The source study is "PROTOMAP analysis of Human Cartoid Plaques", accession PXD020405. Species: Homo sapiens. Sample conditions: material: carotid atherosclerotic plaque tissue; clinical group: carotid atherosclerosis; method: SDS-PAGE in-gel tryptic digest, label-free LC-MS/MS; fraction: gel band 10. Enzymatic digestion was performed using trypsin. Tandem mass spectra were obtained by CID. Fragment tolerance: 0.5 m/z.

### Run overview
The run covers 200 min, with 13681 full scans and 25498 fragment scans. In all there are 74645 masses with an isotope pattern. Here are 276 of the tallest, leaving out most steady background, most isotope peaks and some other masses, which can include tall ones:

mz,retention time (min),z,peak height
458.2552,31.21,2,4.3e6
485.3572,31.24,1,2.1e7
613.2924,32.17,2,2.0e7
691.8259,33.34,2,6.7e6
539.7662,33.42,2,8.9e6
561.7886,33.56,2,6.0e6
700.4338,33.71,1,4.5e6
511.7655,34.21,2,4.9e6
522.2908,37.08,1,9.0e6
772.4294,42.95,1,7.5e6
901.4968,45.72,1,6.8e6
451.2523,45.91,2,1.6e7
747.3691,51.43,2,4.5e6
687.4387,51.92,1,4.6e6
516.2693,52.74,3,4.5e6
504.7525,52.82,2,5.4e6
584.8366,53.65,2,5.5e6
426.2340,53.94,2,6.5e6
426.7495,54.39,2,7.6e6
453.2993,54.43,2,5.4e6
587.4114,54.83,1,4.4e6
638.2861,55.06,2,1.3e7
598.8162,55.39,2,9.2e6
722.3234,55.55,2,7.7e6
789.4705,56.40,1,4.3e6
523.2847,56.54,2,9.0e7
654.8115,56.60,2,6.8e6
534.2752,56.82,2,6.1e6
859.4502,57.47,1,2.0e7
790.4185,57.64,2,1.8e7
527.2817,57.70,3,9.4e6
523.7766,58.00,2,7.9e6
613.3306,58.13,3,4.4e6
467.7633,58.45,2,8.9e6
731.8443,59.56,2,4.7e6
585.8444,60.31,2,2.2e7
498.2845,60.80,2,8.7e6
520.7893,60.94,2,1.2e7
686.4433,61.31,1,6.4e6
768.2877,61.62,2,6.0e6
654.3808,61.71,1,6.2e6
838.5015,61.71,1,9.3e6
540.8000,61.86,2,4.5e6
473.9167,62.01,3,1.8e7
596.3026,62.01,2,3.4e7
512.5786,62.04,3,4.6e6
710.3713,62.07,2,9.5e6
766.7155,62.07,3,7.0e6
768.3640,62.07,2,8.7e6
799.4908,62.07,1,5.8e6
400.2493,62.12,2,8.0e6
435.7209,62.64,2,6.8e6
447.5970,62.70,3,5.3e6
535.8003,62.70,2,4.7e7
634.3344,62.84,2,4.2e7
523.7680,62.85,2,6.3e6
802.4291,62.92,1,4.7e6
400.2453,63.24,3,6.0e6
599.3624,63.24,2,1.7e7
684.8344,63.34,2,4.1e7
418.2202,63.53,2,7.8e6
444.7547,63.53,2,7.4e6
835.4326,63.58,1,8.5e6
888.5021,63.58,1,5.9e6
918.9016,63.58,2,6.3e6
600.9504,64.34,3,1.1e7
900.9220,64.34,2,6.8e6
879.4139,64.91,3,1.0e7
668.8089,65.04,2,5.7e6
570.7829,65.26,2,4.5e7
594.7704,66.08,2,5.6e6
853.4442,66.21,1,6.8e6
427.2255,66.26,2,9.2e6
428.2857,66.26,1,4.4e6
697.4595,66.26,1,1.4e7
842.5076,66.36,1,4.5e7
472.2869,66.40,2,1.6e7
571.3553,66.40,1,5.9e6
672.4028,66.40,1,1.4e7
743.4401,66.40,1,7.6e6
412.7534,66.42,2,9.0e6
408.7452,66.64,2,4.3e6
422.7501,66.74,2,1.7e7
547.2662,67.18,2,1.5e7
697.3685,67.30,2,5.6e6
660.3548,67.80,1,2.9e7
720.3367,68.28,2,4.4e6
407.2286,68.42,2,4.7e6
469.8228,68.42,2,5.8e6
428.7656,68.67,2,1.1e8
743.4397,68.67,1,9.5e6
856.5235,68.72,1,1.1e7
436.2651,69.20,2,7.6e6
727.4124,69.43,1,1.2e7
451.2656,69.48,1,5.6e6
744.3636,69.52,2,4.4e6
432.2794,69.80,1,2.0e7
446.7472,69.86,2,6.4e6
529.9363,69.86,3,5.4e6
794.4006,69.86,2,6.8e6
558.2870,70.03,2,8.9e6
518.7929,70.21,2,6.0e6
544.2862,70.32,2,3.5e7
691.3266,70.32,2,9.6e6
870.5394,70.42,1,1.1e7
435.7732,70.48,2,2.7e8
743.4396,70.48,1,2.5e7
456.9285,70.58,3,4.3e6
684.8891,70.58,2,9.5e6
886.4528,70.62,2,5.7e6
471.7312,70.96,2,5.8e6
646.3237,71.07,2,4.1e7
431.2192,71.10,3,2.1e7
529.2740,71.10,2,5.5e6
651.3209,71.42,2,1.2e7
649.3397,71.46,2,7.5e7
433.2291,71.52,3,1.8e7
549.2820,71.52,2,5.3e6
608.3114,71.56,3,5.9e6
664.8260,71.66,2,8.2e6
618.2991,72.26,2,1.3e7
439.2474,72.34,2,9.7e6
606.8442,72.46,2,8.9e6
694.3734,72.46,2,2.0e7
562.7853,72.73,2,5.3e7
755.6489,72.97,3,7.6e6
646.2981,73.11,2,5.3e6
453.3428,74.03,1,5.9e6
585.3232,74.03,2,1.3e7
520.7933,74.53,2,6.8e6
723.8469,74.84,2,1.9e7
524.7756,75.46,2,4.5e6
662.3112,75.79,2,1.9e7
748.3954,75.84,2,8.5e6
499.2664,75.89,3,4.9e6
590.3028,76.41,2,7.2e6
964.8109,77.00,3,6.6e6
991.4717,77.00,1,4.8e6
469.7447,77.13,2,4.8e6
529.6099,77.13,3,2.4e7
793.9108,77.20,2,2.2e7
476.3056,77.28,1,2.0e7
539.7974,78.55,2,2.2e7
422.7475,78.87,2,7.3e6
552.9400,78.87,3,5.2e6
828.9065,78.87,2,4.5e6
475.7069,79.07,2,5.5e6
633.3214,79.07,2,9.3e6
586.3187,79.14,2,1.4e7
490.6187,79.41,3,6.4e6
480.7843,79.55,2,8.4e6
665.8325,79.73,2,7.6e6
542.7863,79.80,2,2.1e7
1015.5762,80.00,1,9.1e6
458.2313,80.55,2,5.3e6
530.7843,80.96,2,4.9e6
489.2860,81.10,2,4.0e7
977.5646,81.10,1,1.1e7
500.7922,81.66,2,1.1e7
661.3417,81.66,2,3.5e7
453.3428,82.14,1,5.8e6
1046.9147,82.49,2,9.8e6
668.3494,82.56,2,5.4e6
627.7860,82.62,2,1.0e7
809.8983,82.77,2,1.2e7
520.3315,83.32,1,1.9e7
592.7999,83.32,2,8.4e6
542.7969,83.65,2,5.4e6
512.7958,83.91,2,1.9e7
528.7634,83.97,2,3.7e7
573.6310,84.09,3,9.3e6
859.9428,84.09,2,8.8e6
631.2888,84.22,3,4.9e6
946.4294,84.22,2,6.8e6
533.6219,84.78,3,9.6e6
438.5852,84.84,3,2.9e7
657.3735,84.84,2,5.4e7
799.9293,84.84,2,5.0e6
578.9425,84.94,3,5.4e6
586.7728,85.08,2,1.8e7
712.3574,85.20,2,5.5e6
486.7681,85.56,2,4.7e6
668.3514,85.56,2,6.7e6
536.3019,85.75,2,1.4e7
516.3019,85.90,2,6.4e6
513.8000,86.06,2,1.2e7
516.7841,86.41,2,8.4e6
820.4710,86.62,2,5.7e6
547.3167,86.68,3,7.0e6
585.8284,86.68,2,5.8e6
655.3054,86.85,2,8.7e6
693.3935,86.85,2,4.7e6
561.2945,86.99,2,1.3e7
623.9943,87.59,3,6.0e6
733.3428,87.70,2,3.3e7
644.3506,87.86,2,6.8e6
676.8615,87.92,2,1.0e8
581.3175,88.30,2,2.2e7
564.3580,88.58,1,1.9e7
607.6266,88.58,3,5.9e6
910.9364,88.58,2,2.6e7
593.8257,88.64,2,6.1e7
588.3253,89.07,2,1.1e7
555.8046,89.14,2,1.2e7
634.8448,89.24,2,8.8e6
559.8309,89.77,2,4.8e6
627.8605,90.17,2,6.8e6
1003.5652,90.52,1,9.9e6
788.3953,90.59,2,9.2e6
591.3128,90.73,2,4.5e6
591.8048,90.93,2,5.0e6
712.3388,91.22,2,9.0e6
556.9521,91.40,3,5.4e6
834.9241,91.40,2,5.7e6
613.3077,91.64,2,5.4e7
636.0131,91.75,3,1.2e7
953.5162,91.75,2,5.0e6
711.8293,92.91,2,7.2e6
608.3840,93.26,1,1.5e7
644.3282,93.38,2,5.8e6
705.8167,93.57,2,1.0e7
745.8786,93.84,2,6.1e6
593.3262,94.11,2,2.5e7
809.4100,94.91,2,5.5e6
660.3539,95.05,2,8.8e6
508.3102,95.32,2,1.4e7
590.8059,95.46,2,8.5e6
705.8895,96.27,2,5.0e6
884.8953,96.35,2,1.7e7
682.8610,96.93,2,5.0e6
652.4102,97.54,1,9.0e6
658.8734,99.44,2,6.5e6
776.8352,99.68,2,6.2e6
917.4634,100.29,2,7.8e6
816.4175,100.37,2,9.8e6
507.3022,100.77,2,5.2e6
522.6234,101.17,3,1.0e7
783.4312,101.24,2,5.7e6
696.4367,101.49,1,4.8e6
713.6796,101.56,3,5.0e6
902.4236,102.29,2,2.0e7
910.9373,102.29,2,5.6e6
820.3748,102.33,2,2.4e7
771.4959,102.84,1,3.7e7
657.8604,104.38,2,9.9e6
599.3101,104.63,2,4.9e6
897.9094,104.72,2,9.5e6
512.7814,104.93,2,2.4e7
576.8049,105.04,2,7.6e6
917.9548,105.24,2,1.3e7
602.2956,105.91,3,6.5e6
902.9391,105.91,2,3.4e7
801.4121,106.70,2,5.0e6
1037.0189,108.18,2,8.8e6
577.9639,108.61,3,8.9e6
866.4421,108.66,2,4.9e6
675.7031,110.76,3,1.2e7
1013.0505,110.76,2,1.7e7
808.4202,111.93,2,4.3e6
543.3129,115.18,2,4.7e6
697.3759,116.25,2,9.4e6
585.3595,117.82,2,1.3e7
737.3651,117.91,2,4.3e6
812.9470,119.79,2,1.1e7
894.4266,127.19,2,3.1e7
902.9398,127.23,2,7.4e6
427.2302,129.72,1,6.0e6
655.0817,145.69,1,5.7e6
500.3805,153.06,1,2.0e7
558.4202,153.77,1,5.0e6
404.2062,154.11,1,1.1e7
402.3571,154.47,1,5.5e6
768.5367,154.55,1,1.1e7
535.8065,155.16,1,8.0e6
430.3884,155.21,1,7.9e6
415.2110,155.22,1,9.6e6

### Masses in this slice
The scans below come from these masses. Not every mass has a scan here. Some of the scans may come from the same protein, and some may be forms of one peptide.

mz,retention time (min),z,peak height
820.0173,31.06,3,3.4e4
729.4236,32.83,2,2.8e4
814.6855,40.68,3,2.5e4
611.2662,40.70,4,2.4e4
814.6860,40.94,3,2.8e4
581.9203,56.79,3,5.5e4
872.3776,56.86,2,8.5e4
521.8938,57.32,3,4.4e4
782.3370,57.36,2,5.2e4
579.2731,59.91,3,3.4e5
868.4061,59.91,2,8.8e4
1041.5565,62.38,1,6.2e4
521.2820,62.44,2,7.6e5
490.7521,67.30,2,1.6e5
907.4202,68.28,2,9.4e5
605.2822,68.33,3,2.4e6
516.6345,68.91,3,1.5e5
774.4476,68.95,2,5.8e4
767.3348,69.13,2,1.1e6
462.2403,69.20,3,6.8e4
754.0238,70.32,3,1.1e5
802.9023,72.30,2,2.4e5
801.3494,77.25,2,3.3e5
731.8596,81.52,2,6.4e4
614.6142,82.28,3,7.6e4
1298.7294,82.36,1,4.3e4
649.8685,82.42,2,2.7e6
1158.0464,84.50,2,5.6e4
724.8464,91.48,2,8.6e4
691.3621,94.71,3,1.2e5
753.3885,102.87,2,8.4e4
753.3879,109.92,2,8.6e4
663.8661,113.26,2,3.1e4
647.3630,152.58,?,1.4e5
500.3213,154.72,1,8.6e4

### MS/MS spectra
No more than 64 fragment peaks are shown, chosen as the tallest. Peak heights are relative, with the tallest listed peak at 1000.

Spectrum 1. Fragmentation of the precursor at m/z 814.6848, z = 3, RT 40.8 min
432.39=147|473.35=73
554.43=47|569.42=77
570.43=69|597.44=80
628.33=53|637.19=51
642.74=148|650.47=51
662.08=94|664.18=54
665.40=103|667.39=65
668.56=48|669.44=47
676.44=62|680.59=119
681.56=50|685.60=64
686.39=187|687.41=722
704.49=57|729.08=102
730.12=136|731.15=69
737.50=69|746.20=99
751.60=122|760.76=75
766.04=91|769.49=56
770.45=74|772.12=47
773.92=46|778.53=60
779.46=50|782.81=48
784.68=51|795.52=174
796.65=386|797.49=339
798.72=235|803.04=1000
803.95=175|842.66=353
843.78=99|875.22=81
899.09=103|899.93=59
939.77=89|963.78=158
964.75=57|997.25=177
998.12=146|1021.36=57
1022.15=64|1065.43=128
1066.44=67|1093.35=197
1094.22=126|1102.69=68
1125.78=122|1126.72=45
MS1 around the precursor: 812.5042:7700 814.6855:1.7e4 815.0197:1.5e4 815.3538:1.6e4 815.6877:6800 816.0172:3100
Assignments:
432.39	y3
676.44	y5
1065.43	y8
662.08	y10^2
842.66	y13^2
899.09	y14^2
963.78	y15^2
642.74	y15^3
1093.35	y18^2
729.08	y18^3
1066.44	y8 13C
Candidate: EQGSDEISHHEKMEEEDKER - 99%

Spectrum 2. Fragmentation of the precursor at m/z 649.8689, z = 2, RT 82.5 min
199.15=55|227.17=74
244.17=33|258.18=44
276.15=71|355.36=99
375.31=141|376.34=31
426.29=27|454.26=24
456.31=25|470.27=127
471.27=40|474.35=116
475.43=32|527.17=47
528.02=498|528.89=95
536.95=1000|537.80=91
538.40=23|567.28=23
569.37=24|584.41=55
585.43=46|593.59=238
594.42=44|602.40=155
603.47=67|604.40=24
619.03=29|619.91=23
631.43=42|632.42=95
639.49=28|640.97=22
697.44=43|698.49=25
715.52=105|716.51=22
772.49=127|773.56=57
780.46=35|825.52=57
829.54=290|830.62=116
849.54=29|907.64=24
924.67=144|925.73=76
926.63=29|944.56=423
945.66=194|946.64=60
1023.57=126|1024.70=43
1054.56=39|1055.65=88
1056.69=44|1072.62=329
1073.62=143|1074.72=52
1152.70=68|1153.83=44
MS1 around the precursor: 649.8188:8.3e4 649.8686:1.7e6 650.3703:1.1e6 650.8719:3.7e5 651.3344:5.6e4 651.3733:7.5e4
Assignments:
276.15	y2
375.31	y3
474.35	y4
602.40	y5
715.52	y6
772.49	y7
829.54	y8
944.56	y9
1072.62	y10
536.95	y10^2
593.59	y11^2
227.17	b2
355.36	b3
470.27	b4
825.52	b8
924.67	b9
1023.57	b10
1152.70	b11
258.18	y2-H2O
456.31	y4-H2O
1054.56	y10-H2O
1055.65	y10-NH3
528.02	y10-H2O^2
567.28	b6-NH3
199.15	a2
640.97	p-H2O^2
376.34	y3 13C
471.27	b4 13C
475.43	y4 13C
603.47	y5 13C
716.51	y6 13C
773.56	y7 13C
830.62	y8 13C
925.73	b9 13C
945.66	y9 13C
1024.70	b10 13C
1056.69	y10-NH3 13C
1073.62	y10 13C
1153.83	b11 13C
Candidate: ILQDGGLQVVEK - 99%

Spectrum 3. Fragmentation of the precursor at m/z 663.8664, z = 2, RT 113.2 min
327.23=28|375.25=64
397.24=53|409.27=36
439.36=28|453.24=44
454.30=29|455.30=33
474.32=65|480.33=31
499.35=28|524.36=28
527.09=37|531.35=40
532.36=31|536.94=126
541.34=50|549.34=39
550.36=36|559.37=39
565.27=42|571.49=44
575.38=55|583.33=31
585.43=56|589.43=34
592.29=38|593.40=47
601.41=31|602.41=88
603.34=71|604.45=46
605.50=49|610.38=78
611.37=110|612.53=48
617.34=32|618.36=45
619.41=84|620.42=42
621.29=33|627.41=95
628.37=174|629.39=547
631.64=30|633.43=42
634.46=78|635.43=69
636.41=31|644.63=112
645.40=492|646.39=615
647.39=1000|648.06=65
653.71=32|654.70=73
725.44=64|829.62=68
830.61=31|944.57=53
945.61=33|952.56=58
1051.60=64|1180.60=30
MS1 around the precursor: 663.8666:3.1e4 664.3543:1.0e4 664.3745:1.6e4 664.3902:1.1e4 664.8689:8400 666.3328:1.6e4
Assignments:
375.25	y3
474.32	y4
602.41	y5
829.62	y8
944.57	y9
536.94	y10^2
593.40	y11^2
725.44	b7
952.56	b9
1051.60	b10
1180.60	b11
480.33	b4-H2O
830.61	y8 13C
945.61	y9 13C
Candidate: [Formyl]-ILQDGGLQVVEK - 40%

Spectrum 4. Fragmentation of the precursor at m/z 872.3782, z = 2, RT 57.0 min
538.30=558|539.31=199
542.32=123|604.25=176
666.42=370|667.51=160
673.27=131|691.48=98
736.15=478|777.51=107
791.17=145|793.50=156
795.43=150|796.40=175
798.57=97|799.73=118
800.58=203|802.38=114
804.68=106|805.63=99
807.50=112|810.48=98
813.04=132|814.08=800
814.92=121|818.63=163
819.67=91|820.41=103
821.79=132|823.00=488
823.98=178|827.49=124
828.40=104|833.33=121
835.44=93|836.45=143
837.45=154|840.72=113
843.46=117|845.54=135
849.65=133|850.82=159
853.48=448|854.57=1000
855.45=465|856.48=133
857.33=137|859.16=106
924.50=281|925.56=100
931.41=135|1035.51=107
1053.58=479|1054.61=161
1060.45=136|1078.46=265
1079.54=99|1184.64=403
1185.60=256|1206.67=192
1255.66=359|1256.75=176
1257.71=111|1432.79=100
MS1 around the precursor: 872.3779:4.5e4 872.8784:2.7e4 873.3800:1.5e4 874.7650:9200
Assignments:
538.30	y5
666.42	y6
795.43	y7
924.50	y8
1053.58	y9
1184.64	y10
1255.66	y11
736.15	y13^2
793.50	y14^2
691.48	b7
820.41	b8
1078.46	b10
1206.67	b11
1432.79	b13
814.08	b15^2
777.51	y7-H2O
1035.51	y9-H2O
542.32	b6-H2O
673.27	b7-H2O
802.38	b8-H2O
931.41	b9-H2O
1060.45	b10-H2O
539.31	y5 13C
667.51	y6 13C
925.56	y8 13C
1054.61	y9 13C
1079.54	b10 13C
1185.60	y10 13C
1256.75	y11 13C
Candidate: GTDSQAMEEEKPEGHV - 99%

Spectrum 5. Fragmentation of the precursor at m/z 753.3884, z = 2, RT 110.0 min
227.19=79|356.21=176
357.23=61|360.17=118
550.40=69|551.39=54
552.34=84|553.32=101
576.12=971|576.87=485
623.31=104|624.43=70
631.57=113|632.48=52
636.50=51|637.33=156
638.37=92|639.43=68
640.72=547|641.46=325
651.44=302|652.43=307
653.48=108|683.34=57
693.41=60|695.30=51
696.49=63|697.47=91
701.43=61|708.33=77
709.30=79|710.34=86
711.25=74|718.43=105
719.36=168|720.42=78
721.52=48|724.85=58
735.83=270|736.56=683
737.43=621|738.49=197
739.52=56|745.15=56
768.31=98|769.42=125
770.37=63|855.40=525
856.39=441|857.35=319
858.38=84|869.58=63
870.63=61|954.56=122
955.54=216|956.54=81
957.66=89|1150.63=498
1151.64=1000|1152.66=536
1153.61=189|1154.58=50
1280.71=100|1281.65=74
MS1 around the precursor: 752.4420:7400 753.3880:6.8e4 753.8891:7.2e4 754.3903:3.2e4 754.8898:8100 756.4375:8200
Assignments:
550.40	y4
637.33	y5
768.31	y6
855.40	y7
954.56	y8
1150.63	y10
576.12	y10^2
640.72	y11^2
227.19	b2
356.21	b3
552.34	b5
651.44	b6
738.49	b7
869.58	b8
631.57	y11-H2O^2
357.23	b3 13C
739.52	b7 13C
Candidate: LLEPVVSMSDM[Oxidation]LR - 99%

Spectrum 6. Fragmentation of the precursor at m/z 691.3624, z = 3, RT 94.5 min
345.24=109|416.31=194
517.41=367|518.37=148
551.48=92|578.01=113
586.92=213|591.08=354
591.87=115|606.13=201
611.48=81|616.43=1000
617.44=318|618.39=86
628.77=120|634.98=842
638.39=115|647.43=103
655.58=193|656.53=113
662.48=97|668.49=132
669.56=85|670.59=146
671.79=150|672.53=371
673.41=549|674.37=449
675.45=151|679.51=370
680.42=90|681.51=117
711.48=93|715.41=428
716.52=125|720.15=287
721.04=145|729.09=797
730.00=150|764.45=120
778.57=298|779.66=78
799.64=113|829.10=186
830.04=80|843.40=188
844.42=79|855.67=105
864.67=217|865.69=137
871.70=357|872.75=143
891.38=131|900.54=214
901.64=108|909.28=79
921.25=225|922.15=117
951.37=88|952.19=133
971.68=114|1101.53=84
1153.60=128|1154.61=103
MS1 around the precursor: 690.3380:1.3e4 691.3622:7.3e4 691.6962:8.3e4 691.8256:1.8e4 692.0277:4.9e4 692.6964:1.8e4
Assignments:
345.24	y3
416.31	y4
517.41	y5
616.43	y6
715.41	y7
900.54	y9
971.68	y10
591.08	y12^2
662.48	y13^2
799.64	y15^2
871.70	y17^2
951.37	y18^2
634.98	y18^3
672.53	y19^3
891.38	b8
1101.53	b10
551.48	b10^2
586.92	b11^2
679.51	b13^2
729.09	b14^2
778.57	b15^2
829.10	b16^2
864.67	b17^2
921.25	b18^2
843.40	y8 or y16^2
518.37	y5 13C
617.44	y6 13C
716.52	y7 13C
901.64	y9 13C
Candidate: GLC[Carbamidomethyl]GSC[Carbamidomethyl]NK[Methyl]PIAGQVVTALGR - 85%

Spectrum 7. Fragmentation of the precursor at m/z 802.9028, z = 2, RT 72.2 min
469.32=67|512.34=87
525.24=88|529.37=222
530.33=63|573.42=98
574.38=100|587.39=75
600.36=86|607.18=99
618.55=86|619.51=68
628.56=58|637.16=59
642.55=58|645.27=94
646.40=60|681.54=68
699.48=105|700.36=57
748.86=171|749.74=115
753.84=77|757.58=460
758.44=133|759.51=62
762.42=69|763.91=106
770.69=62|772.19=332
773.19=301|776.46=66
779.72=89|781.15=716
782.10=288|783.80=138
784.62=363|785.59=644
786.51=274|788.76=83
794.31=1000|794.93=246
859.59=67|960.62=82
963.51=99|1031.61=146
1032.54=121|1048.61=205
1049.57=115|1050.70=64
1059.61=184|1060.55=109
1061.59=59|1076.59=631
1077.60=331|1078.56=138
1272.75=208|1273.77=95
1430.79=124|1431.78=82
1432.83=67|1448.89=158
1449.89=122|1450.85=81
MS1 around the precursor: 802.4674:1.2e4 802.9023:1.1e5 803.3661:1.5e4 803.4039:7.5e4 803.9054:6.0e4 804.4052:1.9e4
Assignments:
529.37	y5
642.55	y6
699.48	y7
859.59	y8
960.62	y9
1031.61	y10
1448.89	y14
574.38	b5
645.27	b6
963.51	b9
1076.59	b10
1272.75	b12
1430.79	b14
512.34	y5-NH3
681.54	y7-H2O
1059.61	b10-NH3
1048.61	a10
794.31	p-H2O^2
530.33	y5 13C
700.36	y7 13C
1032.54	y10 13C
1060.55	b10-NH3 13C
1077.60	b10 13C
1273.77	b12 13C
1449.89	y14 13C
Candidate: RGSLC[Carbamidomethyl]ATC[Carbamidomethyl]GLPVTGR - 99%

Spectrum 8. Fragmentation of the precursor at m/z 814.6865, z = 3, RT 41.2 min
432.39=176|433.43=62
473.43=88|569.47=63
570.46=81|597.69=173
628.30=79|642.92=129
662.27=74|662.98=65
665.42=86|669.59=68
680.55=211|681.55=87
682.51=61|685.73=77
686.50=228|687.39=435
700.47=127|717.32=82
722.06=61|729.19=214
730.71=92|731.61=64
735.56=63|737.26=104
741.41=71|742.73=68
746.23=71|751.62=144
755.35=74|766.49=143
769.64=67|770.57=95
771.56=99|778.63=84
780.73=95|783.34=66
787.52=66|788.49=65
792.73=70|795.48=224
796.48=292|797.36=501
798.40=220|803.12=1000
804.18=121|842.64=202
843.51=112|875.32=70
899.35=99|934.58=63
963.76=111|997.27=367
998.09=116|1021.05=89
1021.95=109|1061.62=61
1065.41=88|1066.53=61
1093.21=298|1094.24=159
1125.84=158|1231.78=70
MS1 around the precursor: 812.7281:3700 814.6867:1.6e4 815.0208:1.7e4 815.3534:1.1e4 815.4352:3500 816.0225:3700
Same precursor as scan 1 and at about the same time. Shared peaks include scan 1's y3, y8, y13^2, y14^2, y15^2, y15^3, y18^2 and y18^3.
Assignments:
432.39	y3
934.58	y7
1065.41	y8
730.71	y11^2
842.64	y13^2
899.35	y14^2
963.76	y15^2
642.92	y15^3
1021.05	y16^2
1093.21	y18^2
729.19	y18^3
628.30	b6-H2O
741.41	b7-H2O
997.27	b17-H2O^2 or b17-NH3^2
433.43	y3 13C
1066.53	y8 13C
Candidate: EQGSDEISHHEKMEEEDKER - 99%

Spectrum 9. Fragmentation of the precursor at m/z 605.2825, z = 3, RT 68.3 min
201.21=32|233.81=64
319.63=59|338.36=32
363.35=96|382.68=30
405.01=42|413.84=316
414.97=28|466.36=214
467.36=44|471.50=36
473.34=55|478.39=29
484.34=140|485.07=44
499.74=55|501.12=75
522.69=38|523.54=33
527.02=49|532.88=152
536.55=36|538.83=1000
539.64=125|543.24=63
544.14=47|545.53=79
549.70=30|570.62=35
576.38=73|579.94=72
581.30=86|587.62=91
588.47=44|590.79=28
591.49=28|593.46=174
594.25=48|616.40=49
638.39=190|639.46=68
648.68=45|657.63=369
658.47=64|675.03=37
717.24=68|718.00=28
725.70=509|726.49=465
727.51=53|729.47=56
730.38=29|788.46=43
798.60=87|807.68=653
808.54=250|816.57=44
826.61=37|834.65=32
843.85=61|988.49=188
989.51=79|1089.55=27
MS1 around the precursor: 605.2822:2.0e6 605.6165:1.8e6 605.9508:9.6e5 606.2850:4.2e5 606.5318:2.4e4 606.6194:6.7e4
Assignments:
466.36	y3
581.30	y4
638.39	y5
363.35	y6^2
413.84	y7^2
471.50	y8^2
499.74	y9^2
543.24	y10^2
657.63	y12^2
725.70	y13^2
807.68	y14^2
538.83	y14^3
201.21	b2
616.40	b5
729.47	b6
816.57	b7
988.49	b9
1089.55	b10
675.03	b13^2
798.60	y14-H2O^2
473.34	a4
788.46	a7
467.36	y3 13C
639.46	y5 13C
730.38	b6 13C
989.51	b9 13C
Candidate: SLYHDISGDTSGDYRK - 99%

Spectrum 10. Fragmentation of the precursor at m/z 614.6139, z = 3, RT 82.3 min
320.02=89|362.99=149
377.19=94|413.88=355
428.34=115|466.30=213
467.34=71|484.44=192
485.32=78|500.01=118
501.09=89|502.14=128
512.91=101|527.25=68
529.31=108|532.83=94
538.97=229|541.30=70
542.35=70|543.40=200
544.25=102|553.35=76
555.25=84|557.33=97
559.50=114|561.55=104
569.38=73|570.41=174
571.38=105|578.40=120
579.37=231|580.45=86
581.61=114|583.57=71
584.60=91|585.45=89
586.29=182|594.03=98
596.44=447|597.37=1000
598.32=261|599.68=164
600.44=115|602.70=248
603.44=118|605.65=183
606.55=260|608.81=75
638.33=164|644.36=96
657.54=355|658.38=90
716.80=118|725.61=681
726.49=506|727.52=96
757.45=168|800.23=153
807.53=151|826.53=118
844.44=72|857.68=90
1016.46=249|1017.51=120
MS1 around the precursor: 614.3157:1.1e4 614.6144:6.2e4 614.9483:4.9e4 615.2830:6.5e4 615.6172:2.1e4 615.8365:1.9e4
Compared with scan 9, the neutral mass is about 27.99 Da heavier. Recurring here: that scan's y3, y5, y7^2, y10^2, y12^2 and y14^2. Shifted by that mass: that scan's b5 to 644.36, b6 to 757.45, b7 to 844.44, b9 to 1016.46.
Assignments:
466.30	y3
638.33	y5
826.53	y7
413.88	y7^2
543.40	y10^2
657.54	y12^2
807.53	y14^2
529.31	b4
644.36	b5
757.45	b6
844.44	b7
1016.46	b9
559.50	b10^2
602.70	b11^2
500.01	y9^2 or b9-H2O^2
725.61	y13^2 or y6
608.81	p-H2O^3
467.34	y3 13C
1017.51	b9 13C
Candidate: [Formyl]-SLYHDISGDTSGDYRK - 85%

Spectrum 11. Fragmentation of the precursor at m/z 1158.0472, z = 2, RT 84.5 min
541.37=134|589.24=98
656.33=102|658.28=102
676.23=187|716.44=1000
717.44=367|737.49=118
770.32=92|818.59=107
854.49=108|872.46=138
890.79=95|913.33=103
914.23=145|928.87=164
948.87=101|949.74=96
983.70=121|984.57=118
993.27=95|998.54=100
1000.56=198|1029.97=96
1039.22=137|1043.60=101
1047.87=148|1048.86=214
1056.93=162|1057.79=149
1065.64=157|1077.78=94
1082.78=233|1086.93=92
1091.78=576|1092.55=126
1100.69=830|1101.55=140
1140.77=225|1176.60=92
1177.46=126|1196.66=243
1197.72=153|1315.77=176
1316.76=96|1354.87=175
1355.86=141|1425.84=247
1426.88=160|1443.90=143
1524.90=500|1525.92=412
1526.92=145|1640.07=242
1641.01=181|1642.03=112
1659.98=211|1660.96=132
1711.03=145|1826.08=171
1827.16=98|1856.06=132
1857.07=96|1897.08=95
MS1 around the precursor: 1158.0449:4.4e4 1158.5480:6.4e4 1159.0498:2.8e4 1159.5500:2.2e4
Assignments:
676.23	y7
1315.77	y14
1443.90	y15
1659.98	y17
1856.06	y19
928.87	y19^2
656.33	b7
872.46	b9
1000.56	b10
1196.66	b12
1354.87	b14
1425.84	b15
1524.90	b16
1640.07	b17
1711.03	b18
1826.08	b19
1897.08	b20
1100.69	b23^2
854.49	b9-H2O
983.70	b10-NH3
1091.78	b23-H2O^2
1197.72	b12 13C
1316.76	y14 13C
1355.86	b14 13C
1426.88	b15 13C
1525.92	b16 13C
1641.01	b17 13C
1660.96	y17 13C
1827.16	b19 13C
1857.07	y19 13C
Candidate: VGDSTPVSEKPVSAAVDAN[Deamidated]ASESP - 95%

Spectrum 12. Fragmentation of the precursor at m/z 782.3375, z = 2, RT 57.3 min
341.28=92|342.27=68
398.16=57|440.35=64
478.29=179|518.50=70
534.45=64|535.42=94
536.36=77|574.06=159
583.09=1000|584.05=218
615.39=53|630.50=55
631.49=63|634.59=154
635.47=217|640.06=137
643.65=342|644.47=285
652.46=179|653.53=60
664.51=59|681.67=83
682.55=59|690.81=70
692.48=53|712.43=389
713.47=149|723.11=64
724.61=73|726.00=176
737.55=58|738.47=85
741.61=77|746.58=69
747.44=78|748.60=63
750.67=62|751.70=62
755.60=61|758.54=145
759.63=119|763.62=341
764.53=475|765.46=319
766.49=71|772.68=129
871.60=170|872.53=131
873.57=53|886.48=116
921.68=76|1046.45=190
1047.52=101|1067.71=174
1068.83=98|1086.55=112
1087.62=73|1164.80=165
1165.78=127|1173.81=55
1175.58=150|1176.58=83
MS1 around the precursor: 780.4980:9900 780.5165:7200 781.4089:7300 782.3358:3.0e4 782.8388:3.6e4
Assignments:
478.29	y4
615.39	y5
712.43	y6
1046.45	y8
1175.58	y9
652.46	y10^2
726.00	y11^2
692.48	b5
1086.55	b8
664.51	a5
713.47	y6 13C
1047.52	y8 13C
1087.62	b8 13C
1176.58	y9 13C
Candidate: LFQEC[Propionamide]C[Carbamidomethyl]PHSTDR - 90%

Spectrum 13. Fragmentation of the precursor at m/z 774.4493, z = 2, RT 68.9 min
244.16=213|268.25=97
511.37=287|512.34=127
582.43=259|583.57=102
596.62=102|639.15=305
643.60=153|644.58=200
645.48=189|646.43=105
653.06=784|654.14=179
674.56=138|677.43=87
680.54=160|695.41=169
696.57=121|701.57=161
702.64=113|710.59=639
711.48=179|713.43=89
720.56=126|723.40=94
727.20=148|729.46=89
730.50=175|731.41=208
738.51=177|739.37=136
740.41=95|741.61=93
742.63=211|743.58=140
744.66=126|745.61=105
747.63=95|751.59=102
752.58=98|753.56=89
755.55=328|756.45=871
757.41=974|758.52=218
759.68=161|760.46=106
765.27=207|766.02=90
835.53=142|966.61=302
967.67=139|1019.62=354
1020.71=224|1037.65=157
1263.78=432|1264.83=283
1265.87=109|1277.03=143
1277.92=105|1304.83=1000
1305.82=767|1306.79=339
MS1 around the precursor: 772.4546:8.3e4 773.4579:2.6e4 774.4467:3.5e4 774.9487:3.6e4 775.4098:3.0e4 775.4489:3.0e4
Assignments:
244.16	y2
511.37	y5
695.41	y7
966.61	y10
1263.78	y13
710.59	y14^2
582.43	b5
1037.65	b10
1304.83	b13
653.06	b13^2
677.43	y7-H2O
268.25	b2-NH3
835.53	b8-H2O
1019.62	b10-H2O
738.51	a7
701.57	b14^2 or y14-H2O^2
512.34	y5 13C
583.57	b5 13C
967.67	y10 13C
1020.71	b10-H2O 13C
1264.83	y13 13C
1305.82	b13 13C
Candidate: KRPSLPSSPSPGLPK - 99%

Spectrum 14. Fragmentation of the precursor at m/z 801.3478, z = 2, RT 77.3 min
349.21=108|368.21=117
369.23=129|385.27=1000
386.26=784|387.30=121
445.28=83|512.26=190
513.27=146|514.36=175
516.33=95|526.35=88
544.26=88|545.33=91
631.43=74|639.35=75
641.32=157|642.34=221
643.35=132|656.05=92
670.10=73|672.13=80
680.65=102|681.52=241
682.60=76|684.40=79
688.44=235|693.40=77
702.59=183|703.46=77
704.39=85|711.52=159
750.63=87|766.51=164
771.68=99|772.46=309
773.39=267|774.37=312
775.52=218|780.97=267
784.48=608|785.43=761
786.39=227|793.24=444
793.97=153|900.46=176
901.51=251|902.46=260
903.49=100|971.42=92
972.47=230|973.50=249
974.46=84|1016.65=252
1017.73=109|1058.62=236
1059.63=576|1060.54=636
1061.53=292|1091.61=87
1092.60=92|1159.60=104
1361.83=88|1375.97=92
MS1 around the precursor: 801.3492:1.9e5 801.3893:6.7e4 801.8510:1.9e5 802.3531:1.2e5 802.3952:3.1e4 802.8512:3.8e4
Assignments:
349.21	y2
512.26	y3
641.32	y4
772.46	y5
900.46	y6
971.42	y7
1058.62	y8
680.65	y11^2
445.28	b4
544.26	b5
631.43	b6
702.59	b7
526.35	b5-H2O
684.40	b7-H2O
516.33	a5
703.46	b7 13C
Candidate: LESDVSAQMEYC[Carbamidomethyl]R[Methyl] - 35%

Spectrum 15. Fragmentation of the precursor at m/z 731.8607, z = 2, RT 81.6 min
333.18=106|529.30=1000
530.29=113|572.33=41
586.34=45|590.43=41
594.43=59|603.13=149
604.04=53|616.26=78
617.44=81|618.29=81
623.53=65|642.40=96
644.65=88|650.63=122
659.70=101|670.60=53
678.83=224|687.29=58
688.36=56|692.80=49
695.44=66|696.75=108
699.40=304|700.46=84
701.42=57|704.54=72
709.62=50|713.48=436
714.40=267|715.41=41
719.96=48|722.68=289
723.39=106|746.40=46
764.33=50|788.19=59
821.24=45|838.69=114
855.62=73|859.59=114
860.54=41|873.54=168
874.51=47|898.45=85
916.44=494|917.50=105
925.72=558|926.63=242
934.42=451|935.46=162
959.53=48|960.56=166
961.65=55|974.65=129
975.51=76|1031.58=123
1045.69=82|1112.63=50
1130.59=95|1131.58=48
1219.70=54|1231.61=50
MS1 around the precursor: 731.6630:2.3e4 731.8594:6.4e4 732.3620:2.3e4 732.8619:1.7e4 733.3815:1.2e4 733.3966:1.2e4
Relative to scan 7, this peptide measures about 142.08 Da lighter. Shared peaks include scan 7's y5, y6 and y7. Shifted by that mass: that scan's b9 to 821.24 (b8 here), b10 to 934.42 (b9 here), b12 to 1130.59 (b11 here).
Assignments:
333.18	y3
529.30	y5
642.40	y6
699.40	y7
873.54	y8
974.65	y9
1045.69	y10
764.33	b7
821.24	b8
934.42	b9
1031.58	b10
1130.59	b11
1231.61	b12
572.33	b6-H2O
746.40	b7-H2O
916.44	b9-H2O
1112.63	b11-H2O
722.68	p-H2O^2
530.29	y5 13C
700.46	y7 13C
874.51	y8 13C
917.50	b9-H2O 13C
935.46	b9 13C
975.51	y9 13C
1131.58	b11 13C
Candidate: GSLC[Carbamidomethyl]ATC[Propionamide]GLPVTGR - 90%

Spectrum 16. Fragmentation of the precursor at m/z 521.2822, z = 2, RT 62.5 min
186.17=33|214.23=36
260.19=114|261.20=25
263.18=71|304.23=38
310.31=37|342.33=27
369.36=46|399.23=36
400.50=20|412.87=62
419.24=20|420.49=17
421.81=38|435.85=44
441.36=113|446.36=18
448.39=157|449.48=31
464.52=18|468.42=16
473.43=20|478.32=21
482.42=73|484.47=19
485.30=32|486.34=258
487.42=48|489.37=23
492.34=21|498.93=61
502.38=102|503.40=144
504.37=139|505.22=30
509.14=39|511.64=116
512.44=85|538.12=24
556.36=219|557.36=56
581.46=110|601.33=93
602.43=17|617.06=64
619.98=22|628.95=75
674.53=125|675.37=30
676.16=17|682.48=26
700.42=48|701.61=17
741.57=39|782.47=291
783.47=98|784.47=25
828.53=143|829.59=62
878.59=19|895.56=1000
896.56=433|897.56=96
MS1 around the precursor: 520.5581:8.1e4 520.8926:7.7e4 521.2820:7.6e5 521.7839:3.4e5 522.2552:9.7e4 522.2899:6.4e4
Assignments:
261.20	y2
486.34	y4
601.33	y5
700.42	y6
342.33	b3
441.36	b4
556.36	b5
895.56	b8
487.42	y4 13C
557.36	b5 13C
602.43	y5 13C
701.61	y6 13C
896.56	b8 13C
Candidate: VLEVN[Deamidated]PQNK - 99%

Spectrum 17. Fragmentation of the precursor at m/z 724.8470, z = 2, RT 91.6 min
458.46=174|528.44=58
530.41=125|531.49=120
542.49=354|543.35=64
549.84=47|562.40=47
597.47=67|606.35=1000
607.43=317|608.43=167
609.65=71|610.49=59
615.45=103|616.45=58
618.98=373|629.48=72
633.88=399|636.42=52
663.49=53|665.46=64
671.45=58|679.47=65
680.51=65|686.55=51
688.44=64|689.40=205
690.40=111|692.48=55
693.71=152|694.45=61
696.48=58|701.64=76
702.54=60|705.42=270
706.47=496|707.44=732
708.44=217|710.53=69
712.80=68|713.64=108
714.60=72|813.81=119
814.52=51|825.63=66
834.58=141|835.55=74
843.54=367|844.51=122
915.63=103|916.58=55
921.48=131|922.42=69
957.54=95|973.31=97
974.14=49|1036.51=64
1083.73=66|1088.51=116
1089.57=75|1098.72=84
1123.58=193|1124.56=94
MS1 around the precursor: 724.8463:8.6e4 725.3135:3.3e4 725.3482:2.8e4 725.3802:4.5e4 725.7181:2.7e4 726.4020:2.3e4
Assignments:
606.35	y4
834.58	y6
921.48	y7
1036.51	y8
1123.58	y9
562.40	y9^2
618.98	y10^2
528.44	b5
615.45	b6
843.54	b8
597.47	b6-H2O
710.53	b7-H2O
607.43	y4 13C
835.55	y6 13C
844.51	b8 13C
922.42	y7 13C
1124.56	y9 13C
Candidate: VLISDSLDPC[Propionamide]C[Carbamidomethyl]R - 70%

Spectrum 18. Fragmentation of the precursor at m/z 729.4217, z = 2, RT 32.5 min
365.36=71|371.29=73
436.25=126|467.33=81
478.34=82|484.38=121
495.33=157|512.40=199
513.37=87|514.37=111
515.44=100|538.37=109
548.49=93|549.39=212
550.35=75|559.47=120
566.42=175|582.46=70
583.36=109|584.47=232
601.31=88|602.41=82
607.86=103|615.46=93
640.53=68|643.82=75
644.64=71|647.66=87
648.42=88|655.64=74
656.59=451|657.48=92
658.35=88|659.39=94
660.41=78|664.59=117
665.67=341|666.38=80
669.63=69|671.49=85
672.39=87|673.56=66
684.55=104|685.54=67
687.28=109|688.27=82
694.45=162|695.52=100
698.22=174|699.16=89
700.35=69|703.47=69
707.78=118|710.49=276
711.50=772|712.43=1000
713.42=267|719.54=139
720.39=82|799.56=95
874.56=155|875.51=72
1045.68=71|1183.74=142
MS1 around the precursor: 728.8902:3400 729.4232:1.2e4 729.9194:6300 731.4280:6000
Assignments:
659.39	y6
874.56	y8
495.33	y9^2
665.67	y12^2
584.47	b5
671.49	b6
799.56	b7
1183.74	b11
566.42	b5-H2O
656.59	b12^2 or y12-H2O^2
875.51	y8 13C
Candidate: KNILDSKPTAN[Deamidated]KK - 70%

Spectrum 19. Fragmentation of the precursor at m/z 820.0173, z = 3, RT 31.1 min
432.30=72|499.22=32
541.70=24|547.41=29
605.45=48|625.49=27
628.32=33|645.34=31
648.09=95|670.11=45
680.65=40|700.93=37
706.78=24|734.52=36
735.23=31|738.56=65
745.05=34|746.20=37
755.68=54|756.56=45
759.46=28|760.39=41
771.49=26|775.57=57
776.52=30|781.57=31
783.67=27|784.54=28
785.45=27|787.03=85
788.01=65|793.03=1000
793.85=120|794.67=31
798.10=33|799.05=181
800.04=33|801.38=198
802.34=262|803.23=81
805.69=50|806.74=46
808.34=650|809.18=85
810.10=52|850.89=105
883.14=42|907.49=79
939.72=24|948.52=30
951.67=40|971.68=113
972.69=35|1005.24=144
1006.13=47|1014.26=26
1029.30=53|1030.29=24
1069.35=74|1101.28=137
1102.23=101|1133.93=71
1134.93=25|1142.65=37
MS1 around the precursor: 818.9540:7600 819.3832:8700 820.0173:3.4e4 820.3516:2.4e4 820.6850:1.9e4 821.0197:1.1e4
Against scan 8, the neutral mass is about 15.99 Da heavier. Shared peaks include scan 8's y3. Moved by the same mass, divided by the ion's charge: that scan's y15^2 to 971.68, y15^3 to 648.09, y18^2 to 1101.28.
Assignments:
432.30	y3
547.41	y4
971.68	y15^2
648.09	y15^3
1101.28	y18^2
759.46	b7
499.22	b5-H2O
1005.24	b17-H2O^2 or b17-NH3^2
Candidate: EQGSDEISHHEKM[Oxidation]EEEDKER - 99%

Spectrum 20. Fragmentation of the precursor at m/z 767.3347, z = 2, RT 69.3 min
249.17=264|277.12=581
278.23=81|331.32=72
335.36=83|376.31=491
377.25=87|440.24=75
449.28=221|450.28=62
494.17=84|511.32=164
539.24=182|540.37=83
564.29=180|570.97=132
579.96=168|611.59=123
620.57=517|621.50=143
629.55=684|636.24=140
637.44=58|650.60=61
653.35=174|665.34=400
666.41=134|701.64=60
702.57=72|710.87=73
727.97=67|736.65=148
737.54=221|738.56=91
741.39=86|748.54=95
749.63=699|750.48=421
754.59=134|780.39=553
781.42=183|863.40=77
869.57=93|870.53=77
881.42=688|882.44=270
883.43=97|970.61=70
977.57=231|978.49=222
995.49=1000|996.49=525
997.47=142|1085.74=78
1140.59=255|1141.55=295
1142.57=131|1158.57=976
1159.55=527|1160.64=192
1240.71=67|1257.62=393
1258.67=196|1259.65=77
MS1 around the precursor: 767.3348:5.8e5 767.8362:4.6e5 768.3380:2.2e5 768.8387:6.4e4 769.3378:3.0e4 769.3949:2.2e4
Assignments:
335.36	y2
449.28	y3
564.29	y4
665.34	y5
780.39	y6
881.42	y7
995.49	y8
1158.57	y9
579.96	y9^2
1257.62	y10
629.55	y10^2
710.87	y11^2
277.12	b2
376.31	b3
539.24	b4
653.35	b5
754.59	b6
869.57	b7
970.61	b8
1085.74	b9
863.40	y7-H2O
1140.59	y9-H2O
1141.55	y9-NH3
570.97	y9-H2O^2
1240.71	y10-NH3
249.17	a2
511.32	a4
377.25	b3 13C
450.28	y3 13C
540.37	b4 13C
666.41	y5 13C
781.42	y6 13C
882.44	y7 13C
996.49	y8 13C
1142.57	y9-NH3 13C
1159.55	y9 13C
1258.67	y10 13C
Candidate: LYVYNTDTDNC[Carbamidomethyl]R - 99%

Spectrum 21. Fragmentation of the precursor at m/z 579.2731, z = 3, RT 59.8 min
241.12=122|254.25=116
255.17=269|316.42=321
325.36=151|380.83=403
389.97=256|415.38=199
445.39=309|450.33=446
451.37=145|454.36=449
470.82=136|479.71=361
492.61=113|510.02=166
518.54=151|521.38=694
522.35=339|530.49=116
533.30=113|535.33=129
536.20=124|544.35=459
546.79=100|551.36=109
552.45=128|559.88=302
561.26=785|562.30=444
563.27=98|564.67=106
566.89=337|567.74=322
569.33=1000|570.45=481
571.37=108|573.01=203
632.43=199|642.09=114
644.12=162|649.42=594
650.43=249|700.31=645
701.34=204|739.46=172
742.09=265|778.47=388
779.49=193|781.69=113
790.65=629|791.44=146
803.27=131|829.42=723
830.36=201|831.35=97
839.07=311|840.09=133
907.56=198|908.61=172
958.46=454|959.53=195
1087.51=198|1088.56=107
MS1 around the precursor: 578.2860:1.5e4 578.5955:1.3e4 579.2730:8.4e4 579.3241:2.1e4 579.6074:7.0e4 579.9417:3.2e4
Assignments:
450.33	y3
521.38	y4
649.42	y5
778.47	y6
907.56	y7
642.09	y10^2
742.09	y12^2
790.65	y13^2
254.25	b2
569.33	b5
700.31	b6
829.42	b7
415.38	b7^2
958.46	b8
479.71	b8^2
1087.51	b9
544.35	b9^2
644.12	b11^2
632.43	y5-NH3
551.36	b5-H2O
470.82	b8-H2O^2
535.33	b9-H2O^2
325.36	y5^2 or b3
389.97	y6^2 or y9^3
454.36	y7^2 or b4
781.69	b13^2 or y13-H2O^2
451.37	y3 13C
570.45	b5 13C
650.43	y5 13C
701.34	b6 13C
779.49	y6 13C
830.36	b7 13C
959.53	b8 13C
1088.56	b9 13C
Candidate: RPAEDMEEEQAFKR - 99%

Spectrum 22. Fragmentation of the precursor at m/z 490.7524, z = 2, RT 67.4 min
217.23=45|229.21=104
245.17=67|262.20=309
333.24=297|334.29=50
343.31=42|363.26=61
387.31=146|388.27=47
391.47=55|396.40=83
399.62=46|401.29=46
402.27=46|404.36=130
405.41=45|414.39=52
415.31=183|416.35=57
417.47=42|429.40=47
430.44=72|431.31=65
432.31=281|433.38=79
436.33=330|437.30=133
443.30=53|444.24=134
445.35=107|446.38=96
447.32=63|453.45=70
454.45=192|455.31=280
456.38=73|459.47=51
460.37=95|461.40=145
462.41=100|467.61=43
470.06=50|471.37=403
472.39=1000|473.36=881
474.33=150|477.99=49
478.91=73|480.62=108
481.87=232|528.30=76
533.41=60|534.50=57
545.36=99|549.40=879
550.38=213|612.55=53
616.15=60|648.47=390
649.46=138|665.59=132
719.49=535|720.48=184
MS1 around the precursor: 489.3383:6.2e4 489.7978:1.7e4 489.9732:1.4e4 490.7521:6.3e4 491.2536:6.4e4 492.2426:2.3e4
Assignments:
436.33	y3
549.40	y4
648.47	y5
719.49	y6
333.24	b3
432.31	b4
545.36	b5
414.39	b4-H2O
415.31	b4-NH3
528.30	b5-NH3
404.36	a4
262.20	y2 or b2
481.87	p-H2O^2
416.35	b4-NH3 13C
433.38	b4 13C
437.30	y3 13C
550.38	y4 13C
649.46	y5 13C
720.48	y6 13C
Candidate: FNAVLC[Propionamide]SR - 70%

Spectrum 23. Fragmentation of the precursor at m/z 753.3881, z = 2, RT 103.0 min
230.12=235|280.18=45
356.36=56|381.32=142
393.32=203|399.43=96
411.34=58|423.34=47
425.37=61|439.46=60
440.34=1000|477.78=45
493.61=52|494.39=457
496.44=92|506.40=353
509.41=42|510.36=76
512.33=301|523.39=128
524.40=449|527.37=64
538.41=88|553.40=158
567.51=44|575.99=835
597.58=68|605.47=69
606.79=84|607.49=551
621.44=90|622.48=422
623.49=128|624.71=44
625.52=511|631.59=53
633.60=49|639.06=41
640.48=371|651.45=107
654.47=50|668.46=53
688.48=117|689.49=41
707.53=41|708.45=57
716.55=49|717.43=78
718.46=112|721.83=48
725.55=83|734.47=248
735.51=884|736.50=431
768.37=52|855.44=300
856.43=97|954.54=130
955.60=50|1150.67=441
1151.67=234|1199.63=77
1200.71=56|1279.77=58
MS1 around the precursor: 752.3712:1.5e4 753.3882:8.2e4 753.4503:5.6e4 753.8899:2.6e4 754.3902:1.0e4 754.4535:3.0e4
The same precursor as scan 5, but 7 min earlier. A modification may sit on another residue here, which would move the fragments between the two sites. The peaks in common include scan 5's b3, b6, y6, y7, y8, y10, y10^2 and y11^2.
Assignments:
621.44	y5
768.37	y6
855.44	y7
954.54	y8
477.78	y8^2
527.37	y9^2
1150.67	y10
575.99	y10^2
1279.77	y11
640.48	y11^2
356.36	b3
651.45	b6
633.60	b6-H2O
425.37	a4
524.40	a5
856.43	y7 13C
955.60	y8 13C
1151.67	y10 13C
Candidate: LLEPVVSM[Oxidation]SDMLR - 90%; else LLEPVVSMSDM[Oxidation]LR - 5%

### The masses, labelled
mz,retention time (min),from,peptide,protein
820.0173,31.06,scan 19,EQGSDEISHHEKM[Oxidation]EEEDKER,CALD1
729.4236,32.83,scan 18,KNILDSKPTAN[Deamidated]KK (uncertain),"CORO1C, if the peptide is right"
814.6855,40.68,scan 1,EQGSDEISHHEKMEEEDKER,CALD1
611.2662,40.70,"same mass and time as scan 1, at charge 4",EQGSDEISHHEKMEEEDKER,CALD1
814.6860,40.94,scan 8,EQGSDEISHHEKMEEEDKER,CALD1
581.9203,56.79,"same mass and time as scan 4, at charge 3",GTDSQAMEEEKPEGHV,FKBP5
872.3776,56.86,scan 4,GTDSQAMEEEKPEGHV,FKBP5
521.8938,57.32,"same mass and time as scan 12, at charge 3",LFQEC[Propionamide]C[Carbamidomethyl]PHSTDR,HNRNPK
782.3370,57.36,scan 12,LFQEC[Propionamide]C[Carbamidomethyl]PHSTDR,HNRNPK
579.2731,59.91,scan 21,RPAEDMEEEQAFKR,HNRNPK
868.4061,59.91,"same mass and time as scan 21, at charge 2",RPAEDMEEEQAFKR,HNRNPK
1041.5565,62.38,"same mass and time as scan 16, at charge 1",VLEVN[Deamidated]PQNK,FKBP5
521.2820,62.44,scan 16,VLEVN[Deamidated]PQNK,FKBP5
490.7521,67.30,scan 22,FNAVLC[Propionamide]SR (uncertain),"ANXA11, if the peptide is right"
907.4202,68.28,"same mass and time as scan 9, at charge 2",SLYHDISGDTSGDYRK,ANXA11
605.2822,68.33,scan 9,SLYHDISGDTSGDYRK,ANXA11
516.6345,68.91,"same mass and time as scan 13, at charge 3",KRPSLPSSPSPGLPK,TGFB1I1
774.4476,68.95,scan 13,KRPSLPSSPSPGLPK,TGFB1I1
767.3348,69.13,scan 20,LYVYNTDTDNC[Carbamidomethyl]R,GORASP2
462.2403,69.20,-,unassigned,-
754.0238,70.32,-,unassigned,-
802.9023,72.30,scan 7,RGSLC[Carbamidomethyl]ATC[Carbamidomethyl]GLPVTGR,TGFB1I1
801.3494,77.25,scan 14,LESDVSAQMEYC[Carbamidomethyl]R[Methyl] (only a guess),"FGB, if the peptide is right"
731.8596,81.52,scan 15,GSLC[Carbamidomethyl]ATC[Propionamide]GLPVTGR,TGFB1I1
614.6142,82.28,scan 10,[Formyl]-SLYHDISGDTSGDYRK,ANXA11
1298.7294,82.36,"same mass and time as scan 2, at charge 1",ILQDGGLQVVEK,PHGDH
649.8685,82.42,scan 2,ILQDGGLQVVEK,PHGDH
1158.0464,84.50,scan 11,VGDSTPVSEKPVSAAVDAN[Deamidated]ASESP,GORASP2
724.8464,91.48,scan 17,VLISDSLDPC[Propionamide]C[Carbamidomethyl]R (uncertain),"PHGDH, if the peptide is right"
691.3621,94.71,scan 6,GLC[Carbamidomethyl]GSC[Carbamidomethyl]NK[Methyl]PIAGQVVTALGR,TGFB1I1
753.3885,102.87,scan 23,LLEPVVSM[Oxidation]SDMLR (site uncertain),VPS4B
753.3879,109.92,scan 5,LLEPVVSMSDM[Oxidation]LR,VPS4B
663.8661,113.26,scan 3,[Formyl]-ILQDGGLQVVEK (only a guess),"PHGDH, if the peptide is right"
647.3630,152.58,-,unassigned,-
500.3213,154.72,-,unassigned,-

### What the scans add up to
- Scans 4 and 16: 2 peptides of Peptidyl-prolyl cis-trans isomerase FKBP5 (FKBP5, Q13451). These scans cover residues 377-385 and 442-457 of its 457 residues.
- Scans 6, 7, 13 and 15: 4 peptides of Transforming growth factor beta-1-induced transcript 1 protein (TGFB1I1, O43294). These scans cover residues 134-148, 226-245 and 401-415 of its 461 residues.
- Scans 11 and 20: 2 peptides of Golgi reassembly-stacking protein 2 (GORASP2, Q9H8Y8). These scans cover residues 163-174 and 429-452 of its 452 residues.
- Scans 12 and 21: 2 peptides of Heterogeneous nuclear ribonucleoprotein K (HNRNPK, P61978). These scans cover residues 22-35 and 180-191 of its 463 residues.